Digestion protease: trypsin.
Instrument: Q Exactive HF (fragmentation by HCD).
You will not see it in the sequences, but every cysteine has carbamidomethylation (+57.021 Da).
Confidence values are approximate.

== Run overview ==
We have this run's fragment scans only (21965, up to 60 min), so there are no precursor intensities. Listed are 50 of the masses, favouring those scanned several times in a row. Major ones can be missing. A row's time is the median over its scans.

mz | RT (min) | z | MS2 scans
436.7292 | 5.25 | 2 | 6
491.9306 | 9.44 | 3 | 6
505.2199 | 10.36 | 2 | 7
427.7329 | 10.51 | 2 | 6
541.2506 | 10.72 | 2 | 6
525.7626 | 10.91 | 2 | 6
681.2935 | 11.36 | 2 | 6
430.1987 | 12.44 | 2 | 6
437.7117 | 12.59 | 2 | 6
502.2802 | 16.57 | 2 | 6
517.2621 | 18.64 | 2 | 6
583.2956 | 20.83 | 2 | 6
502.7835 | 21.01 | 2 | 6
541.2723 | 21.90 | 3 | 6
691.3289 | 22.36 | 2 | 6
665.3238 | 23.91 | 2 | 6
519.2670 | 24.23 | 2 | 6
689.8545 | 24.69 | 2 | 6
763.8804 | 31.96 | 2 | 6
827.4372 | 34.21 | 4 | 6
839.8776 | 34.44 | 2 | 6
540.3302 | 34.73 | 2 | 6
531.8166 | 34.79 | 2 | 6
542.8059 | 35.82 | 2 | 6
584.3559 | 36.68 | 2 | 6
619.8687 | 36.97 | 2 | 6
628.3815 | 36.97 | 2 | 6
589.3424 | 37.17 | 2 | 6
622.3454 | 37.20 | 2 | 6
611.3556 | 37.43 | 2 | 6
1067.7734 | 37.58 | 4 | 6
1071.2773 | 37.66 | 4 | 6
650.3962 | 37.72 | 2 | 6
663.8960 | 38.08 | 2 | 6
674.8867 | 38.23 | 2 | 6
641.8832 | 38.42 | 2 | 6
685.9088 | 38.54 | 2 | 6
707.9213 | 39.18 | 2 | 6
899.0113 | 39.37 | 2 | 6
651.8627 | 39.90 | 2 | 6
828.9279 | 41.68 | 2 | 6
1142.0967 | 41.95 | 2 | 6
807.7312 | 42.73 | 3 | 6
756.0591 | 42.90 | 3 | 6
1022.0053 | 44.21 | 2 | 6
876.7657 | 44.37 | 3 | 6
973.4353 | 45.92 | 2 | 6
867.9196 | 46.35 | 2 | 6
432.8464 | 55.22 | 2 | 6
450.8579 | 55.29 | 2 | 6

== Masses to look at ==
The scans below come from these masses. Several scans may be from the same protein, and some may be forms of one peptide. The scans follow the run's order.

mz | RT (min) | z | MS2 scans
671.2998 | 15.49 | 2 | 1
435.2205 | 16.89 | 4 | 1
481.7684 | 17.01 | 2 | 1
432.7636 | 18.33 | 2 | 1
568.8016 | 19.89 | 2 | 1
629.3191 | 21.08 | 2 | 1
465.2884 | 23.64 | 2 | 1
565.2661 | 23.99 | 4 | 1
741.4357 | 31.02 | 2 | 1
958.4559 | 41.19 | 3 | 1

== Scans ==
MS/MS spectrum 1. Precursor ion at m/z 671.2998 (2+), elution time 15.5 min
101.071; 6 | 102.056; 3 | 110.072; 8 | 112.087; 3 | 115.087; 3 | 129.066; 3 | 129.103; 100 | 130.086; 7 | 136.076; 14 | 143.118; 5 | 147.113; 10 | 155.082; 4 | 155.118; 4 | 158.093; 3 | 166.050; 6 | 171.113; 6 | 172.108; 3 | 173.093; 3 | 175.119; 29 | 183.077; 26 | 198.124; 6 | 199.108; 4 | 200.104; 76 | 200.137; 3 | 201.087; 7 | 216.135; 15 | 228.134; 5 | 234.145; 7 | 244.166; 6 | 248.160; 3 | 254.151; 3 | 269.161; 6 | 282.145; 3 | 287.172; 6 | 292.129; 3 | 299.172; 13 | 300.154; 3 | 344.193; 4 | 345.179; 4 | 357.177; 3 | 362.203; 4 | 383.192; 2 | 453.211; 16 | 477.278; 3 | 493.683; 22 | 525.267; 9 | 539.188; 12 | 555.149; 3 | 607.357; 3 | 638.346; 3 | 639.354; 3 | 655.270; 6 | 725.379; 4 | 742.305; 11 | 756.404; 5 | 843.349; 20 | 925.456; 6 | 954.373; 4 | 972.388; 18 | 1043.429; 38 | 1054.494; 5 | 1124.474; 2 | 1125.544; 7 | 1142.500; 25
Fragment ions:
y1 +R 175.119
y3 +YD 453.211
y5 +SD 655.270
y6 +S 742.305
y7 +T 843.349
y8 +E 972.388
y9 +A 1043.429
y10 +V 1142.500
b2 +AQ 200.104
b3 +V 299.172
y1-NH3 158.093
b2-NH3 183.077
b3-NH3 282.145
a2 172.108
int(VA-CO) 143.118
int(VA) 171.113
int(AE-CO) 173.093
int(AE) 201.087
int(QV) 228.134
int(VAE) 300.154
immonium Q 101.071
immonium E 102.056
immonium R-NH3 112.087
immonium Y 136.076
Suggested sequence: AQVAETSSDYDR [0.99]
Likely also present: SKAEAESLYQSK (2+, m/z 670.84): y1 147.113, b2 216.135, y2 234.145, b3 287.172, y3 362.203, y4 525.267, y10 1125.544

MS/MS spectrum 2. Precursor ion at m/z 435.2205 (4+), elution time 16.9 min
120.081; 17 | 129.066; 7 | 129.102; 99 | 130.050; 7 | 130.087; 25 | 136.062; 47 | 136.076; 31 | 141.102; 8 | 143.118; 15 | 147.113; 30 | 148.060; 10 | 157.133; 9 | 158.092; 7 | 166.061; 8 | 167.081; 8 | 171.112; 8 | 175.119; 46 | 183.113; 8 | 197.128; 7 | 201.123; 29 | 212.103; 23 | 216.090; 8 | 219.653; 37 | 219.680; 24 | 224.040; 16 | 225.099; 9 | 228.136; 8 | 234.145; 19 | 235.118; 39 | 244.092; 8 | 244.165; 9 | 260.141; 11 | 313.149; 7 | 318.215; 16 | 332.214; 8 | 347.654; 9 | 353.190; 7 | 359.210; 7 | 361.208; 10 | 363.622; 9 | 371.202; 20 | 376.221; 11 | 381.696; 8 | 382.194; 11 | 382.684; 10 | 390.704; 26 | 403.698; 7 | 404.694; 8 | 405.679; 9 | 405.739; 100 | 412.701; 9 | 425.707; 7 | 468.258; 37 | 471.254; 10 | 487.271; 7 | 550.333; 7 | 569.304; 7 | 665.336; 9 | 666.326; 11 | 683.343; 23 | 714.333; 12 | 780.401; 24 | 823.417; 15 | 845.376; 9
Fragment ions:
y1 +K 147.113
y2 +S 234.145
y3 +H 371.202
y4 +P 468.258
y5 +T 569.304
y6 +N 683.343
y7 +P 780.401
y7++ 390.704
b2 +MK 260.141
b3 +V 359.210
b4 +Q 487.271
b7 +DQD 845.376
y1-H2O 129.102
y1-NH3 130.087
y3-H2O 353.190
y6-H2O 665.336
y6-NH3 666.326
y7-H2O++ 381.696
y7-NH3++ 382.194
int(PNT) 313.149
int(KVQD) 471.254
Suggested sequence: MKVQDQDLPNTPHSK [0.99]

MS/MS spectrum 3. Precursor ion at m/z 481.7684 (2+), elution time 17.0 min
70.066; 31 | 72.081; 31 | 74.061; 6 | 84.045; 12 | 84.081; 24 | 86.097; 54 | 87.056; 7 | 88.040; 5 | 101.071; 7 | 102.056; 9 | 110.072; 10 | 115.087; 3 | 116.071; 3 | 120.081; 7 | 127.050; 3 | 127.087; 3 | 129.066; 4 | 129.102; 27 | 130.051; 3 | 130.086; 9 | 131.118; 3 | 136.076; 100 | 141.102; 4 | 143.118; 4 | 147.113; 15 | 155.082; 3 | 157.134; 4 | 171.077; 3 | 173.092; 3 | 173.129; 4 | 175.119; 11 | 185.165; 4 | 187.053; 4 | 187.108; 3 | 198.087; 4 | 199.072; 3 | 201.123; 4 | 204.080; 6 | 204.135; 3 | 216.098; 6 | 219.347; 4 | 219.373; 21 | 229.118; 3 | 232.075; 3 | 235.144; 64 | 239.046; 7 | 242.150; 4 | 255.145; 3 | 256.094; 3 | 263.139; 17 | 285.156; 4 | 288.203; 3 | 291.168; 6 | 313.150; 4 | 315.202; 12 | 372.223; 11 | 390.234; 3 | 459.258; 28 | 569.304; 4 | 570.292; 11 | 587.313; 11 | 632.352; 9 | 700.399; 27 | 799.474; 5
Fragment ions:
y1 +K 147.113
y3 +PA 315.202
y4 +G 372.223
y5 +S 459.258
y6 +Q 587.313
y7 +I 700.399
y8 +V 799.474
b2 +YV 263.139
y1-H2O 129.102
y1-NH3 130.086
y2-NH3 201.123
y6-H2O 569.304
y6-NH3 570.292
y6-H2O++ 285.156
a2 235.144
int(GP-CO) 127.087
int(GP) 155.082
int(QS-H2O) 198.087
int(QS) 216.098
int(IQ) 242.150
int(SGPA) 313.150
immonium P 70.066
immonium V 72.081
immonium Q-NH3 84.045
immonium K-NH3 84.081
immonium L/I 86.097
immonium Q 101.071
immonium Y 136.076
Suggested sequence: YVIQSGPAK [0.99]

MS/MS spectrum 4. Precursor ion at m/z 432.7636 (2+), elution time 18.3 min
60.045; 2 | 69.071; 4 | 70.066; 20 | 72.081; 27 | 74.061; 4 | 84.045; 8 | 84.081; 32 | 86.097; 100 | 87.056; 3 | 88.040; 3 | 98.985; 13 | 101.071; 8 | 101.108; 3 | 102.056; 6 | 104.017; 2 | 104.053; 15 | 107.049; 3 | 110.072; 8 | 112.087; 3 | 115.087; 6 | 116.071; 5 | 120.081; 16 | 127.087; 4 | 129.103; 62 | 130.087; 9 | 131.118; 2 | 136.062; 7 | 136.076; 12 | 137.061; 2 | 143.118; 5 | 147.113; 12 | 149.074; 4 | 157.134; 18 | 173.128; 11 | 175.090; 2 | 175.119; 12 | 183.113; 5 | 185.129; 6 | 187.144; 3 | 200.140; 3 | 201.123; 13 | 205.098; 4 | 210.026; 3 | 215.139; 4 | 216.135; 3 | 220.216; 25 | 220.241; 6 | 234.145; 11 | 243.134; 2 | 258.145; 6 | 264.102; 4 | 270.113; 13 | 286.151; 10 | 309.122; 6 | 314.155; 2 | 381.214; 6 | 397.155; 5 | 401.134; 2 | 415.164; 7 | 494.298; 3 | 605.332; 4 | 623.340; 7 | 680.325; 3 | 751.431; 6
Fragment ions:
y1 +K 147.113
y2 +S 234.145
y3 +F 381.214
y4 +L 494.298
y5 +E 623.340
y6 +K 751.431
y1-H2O 129.103
y1-NH3 130.087
y2-H2O 216.135
y5-H2O 605.332
immonium S 60.045
immonium E-H2O 84.045
immonium K-NH3 84.081
immonium L/I 86.097
immonium K 101.108
immonium E 102.056
immonium F 120.081
Suggested sequence: IKELFSK [0.90]

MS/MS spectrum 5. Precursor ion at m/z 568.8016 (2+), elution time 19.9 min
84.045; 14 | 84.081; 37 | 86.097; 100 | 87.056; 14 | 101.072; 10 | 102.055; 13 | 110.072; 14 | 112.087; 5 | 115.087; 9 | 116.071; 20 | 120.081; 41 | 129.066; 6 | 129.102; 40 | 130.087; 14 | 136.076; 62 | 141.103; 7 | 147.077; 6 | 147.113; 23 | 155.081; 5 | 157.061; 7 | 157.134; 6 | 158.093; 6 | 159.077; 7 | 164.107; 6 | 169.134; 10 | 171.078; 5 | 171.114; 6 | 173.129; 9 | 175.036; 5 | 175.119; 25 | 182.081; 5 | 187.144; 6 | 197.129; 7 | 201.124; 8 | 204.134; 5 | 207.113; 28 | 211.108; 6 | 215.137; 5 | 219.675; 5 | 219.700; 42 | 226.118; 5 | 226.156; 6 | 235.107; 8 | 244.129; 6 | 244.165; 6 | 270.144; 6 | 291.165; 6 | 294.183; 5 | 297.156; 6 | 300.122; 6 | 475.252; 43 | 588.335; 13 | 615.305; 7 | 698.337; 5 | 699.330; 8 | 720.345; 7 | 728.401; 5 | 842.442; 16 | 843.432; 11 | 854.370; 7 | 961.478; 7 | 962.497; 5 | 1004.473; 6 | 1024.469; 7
Fragment ions:
y1 +K 147.113
y2 +G 204.134
y3 +S 291.165
y5 +PS 475.252
y6 +I 588.335
b2 +AY 235.107
y1-H2O 129.102
y1-NH3 130.087
a2 207.113
immonium K-NH3 84.081
immonium L/I 86.097
immonium N 87.056
immonium Y 136.076
Suggested sequence: AYNTVIPSSGK [0.85]

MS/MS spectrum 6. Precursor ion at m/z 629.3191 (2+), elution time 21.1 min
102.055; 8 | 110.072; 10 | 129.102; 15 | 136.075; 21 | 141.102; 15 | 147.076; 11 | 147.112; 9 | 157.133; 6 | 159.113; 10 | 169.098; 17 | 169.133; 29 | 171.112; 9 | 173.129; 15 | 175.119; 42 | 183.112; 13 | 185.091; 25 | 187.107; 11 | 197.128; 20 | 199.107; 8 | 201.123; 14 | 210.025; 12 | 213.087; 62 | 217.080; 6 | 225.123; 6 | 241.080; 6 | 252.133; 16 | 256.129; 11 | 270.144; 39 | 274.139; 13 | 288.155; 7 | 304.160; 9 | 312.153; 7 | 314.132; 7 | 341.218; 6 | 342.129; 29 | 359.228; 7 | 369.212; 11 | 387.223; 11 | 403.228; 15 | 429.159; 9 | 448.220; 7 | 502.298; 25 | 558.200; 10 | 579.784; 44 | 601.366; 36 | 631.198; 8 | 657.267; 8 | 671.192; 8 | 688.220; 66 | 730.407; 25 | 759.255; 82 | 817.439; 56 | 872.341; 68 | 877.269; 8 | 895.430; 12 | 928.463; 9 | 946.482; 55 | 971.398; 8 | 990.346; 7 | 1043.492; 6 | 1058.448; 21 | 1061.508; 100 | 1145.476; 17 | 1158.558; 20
Fragment ions:
y1 +R 175.119
y2 +E 304.160
y3 +V 403.228
y4 +V 502.298
y5 +V 601.366
y6 +E 730.407
y7 +S 817.439
y8 +E 946.482
y9 +D 1061.508
y10 +P 1158.558
y10++ 579.784
b2 +VP 197.128
b3 +D 312.153
b6 +ESE 657.267
y8-H2O 928.463
y9-H2O 1043.492
a2 169.133
int(PDE) 342.129
int(PDES) 429.159
int(PDESE) 558.200
immonium E 102.055
Suggested sequence: VPDESEVVVER [0.99]

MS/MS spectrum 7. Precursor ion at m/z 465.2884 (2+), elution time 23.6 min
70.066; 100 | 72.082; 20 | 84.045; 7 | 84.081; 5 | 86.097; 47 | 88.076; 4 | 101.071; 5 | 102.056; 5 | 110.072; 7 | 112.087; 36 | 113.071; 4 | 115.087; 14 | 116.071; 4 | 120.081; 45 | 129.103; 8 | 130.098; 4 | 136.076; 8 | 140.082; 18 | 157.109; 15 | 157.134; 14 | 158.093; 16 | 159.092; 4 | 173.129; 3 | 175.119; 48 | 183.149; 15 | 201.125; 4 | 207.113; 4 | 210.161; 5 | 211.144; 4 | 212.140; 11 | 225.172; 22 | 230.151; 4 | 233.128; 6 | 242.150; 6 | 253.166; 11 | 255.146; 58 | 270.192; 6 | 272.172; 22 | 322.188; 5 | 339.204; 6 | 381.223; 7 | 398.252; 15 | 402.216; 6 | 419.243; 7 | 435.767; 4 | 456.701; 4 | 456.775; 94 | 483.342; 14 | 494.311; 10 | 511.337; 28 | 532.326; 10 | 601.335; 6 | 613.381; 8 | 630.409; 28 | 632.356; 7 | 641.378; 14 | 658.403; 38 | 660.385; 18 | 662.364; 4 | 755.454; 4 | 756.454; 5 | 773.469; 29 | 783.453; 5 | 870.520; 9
Fragment ions:
y1 +R 175.119
y2 +P 272.172
y3 +F 419.243
y4 +L 532.326
y5 +Q 660.385
y6 +L 773.469
b2 +RL 270.192
b3 +Q 398.252
b4 +L 511.337
b5 +F 658.403
b6 +P 755.454
y1-H2O 157.109
y1-NH3 158.093
y2-NH3 255.146
y3-NH3 402.216
b2-NH3 253.166
b3-NH3 381.223
b4-NH3 494.311
b5-NH3 641.378
a4 483.342
a5 630.409
precursor-NH3++ 456.775
int(LQ) 242.150
immonium P 70.066
immonium Q-NH3 84.045
immonium L/I 86.097
immonium Q 101.071
immonium R-NH3 112.087
immonium F 120.081
Suggested sequence: RLQLFPR [0.99]

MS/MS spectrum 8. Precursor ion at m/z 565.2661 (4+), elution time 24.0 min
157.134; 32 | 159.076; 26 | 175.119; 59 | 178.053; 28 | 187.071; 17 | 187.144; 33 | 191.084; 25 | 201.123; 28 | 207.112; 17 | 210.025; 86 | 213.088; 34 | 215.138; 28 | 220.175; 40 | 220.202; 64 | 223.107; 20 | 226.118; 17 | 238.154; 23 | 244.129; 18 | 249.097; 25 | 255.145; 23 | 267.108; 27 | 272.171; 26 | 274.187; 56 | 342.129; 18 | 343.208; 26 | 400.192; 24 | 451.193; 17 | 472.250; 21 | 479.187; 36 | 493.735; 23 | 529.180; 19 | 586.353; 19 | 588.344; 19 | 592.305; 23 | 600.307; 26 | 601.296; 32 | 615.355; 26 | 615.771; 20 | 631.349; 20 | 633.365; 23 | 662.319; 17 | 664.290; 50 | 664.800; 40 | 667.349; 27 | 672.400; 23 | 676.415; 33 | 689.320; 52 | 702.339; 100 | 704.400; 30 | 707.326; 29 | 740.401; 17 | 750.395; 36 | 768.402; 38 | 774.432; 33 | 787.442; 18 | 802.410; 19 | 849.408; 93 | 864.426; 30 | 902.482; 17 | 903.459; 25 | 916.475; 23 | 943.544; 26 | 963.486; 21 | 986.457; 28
Fragment ions:
y1 +R 175.119
y2 +P 272.171
y3 +A 343.208
y4 +E 472.250
y5 +E 601.296
y6 +T 702.339
y7 +F 849.408
y8 +H 986.457
y8++ 493.735
y10++ +DE 615.771
b3 +DQR 400.192
b6 +PLG 667.349
b7 +T 768.402
y2-NH3 255.145
a7 740.401
int(PDE) 342.129
int(PDEH) 479.187
Suggested sequence: DQRPLGTYPDEHFTEEAPR [0.99]

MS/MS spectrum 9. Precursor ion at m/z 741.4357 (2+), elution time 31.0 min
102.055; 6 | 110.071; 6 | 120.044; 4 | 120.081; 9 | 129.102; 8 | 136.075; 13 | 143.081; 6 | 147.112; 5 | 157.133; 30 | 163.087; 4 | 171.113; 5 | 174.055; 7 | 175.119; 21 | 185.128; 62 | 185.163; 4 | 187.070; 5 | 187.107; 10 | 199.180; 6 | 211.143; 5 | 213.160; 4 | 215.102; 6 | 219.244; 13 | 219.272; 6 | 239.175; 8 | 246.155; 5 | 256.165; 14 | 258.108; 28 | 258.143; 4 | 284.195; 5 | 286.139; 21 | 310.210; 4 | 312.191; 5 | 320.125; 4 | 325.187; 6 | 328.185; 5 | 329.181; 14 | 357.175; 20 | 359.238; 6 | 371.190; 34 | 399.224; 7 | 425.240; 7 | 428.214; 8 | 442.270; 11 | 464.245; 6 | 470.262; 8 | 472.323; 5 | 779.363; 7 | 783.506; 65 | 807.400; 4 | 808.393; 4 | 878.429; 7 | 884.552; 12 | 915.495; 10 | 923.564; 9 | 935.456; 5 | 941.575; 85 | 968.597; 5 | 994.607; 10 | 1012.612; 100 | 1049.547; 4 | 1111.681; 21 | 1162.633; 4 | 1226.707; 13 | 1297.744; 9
Fragment ions:
y1 +R 175.119
y2 +A 246.155
y3 +L 359.238
y4 +I 472.323
y7 +PTI 783.506
y8 +T 884.552
y9 +G 941.575
y10 +A 1012.612
y11 +V 1111.681
y12 +D 1226.707
y13 +A 1297.744
b2 +LA 185.128
b3 +A 256.165
b4 +D 371.190
b5 +V 470.262
y9-H2O 923.564
y10-H2O 994.607
a2 157.133
int(AA) 143.081
int(VA) 171.113
int(AD) 187.070
int(DV-CO) 187.107
int(DV) 215.102
int(AAD) 258.108
int(ADV) 286.139
int(PTI) 312.191
int(VAGT) 329.181
int(AADV) 357.175
Suggested sequence: LAADVAGTPTIILAR [0.99]

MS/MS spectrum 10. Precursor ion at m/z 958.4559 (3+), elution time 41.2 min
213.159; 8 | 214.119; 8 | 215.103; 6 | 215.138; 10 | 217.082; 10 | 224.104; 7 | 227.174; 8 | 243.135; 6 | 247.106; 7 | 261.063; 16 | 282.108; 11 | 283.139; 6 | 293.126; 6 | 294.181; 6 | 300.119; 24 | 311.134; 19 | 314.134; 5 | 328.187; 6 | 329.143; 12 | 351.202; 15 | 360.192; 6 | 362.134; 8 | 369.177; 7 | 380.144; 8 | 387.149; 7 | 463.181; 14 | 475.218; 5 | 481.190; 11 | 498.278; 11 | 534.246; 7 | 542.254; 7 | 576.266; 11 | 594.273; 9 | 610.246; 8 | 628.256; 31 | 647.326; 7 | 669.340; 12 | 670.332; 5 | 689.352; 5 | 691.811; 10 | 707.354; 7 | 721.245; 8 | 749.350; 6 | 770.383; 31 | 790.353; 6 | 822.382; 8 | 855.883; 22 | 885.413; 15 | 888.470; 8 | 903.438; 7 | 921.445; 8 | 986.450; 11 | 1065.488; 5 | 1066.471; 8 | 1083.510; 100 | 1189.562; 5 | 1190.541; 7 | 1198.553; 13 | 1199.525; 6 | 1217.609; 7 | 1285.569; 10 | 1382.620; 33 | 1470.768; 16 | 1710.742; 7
Fragment ions:
y2 +FK 294.181
y3 +G 351.202
y4 +F 498.278
y6 +GN 669.340
y7 +T 770.383
y8 +D 885.413
y9 +T 986.450
y10 +P 1083.510
y10++ 542.254
y11 +D 1198.553
y12 +S 1285.569
y13 +P 1382.620
y13++ 691.811
y17 1710.742
y17++ 855.883
b2 +TD 217.082
b3 +Y 380.144
b4 +T 481.190
b5 +L 594.273
b6 +L 707.354
b7 +D 822.382
b8 +V 921.445
y10-H2O 1065.488
y10-NH3 1066.471
b3-H2O 362.134
b4-H2O 463.181
b5-H2O 576.266
b6-H2O 689.352
b8-H2O 903.438
int(VL) 213.159
int(DV) 215.103
int(TL) 215.138
int(LL) 227.174
int(LE) 243.135
int(PSD-H2O) 282.108
int(PSD) 300.119
int(DPT) 314.134
int(LDV) 328.187
int(PGSS) 329.143
int(SPSD) 387.149
Suggested sequence: TDYTLLDVLEPGSSPSDPTDTGNFGFK [0.99]

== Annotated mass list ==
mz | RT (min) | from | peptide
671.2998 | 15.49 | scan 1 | AQVAETSSDYDR
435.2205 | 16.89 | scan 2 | MKVQDQDLPNTPHSK
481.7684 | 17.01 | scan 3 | YVIQSGPAK
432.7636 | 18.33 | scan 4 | IKELFSK
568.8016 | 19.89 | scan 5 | AYNTVIPSSGK
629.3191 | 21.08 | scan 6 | VPDESEVVVER
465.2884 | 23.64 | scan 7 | RLQLFPR
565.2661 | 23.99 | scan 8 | DQRPLGTYPDEHFTEEAPR
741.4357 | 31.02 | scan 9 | LAADVAGTPTIILAR
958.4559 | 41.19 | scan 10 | TDYTLLDVLEPGSSPSDPTDTGNFGFK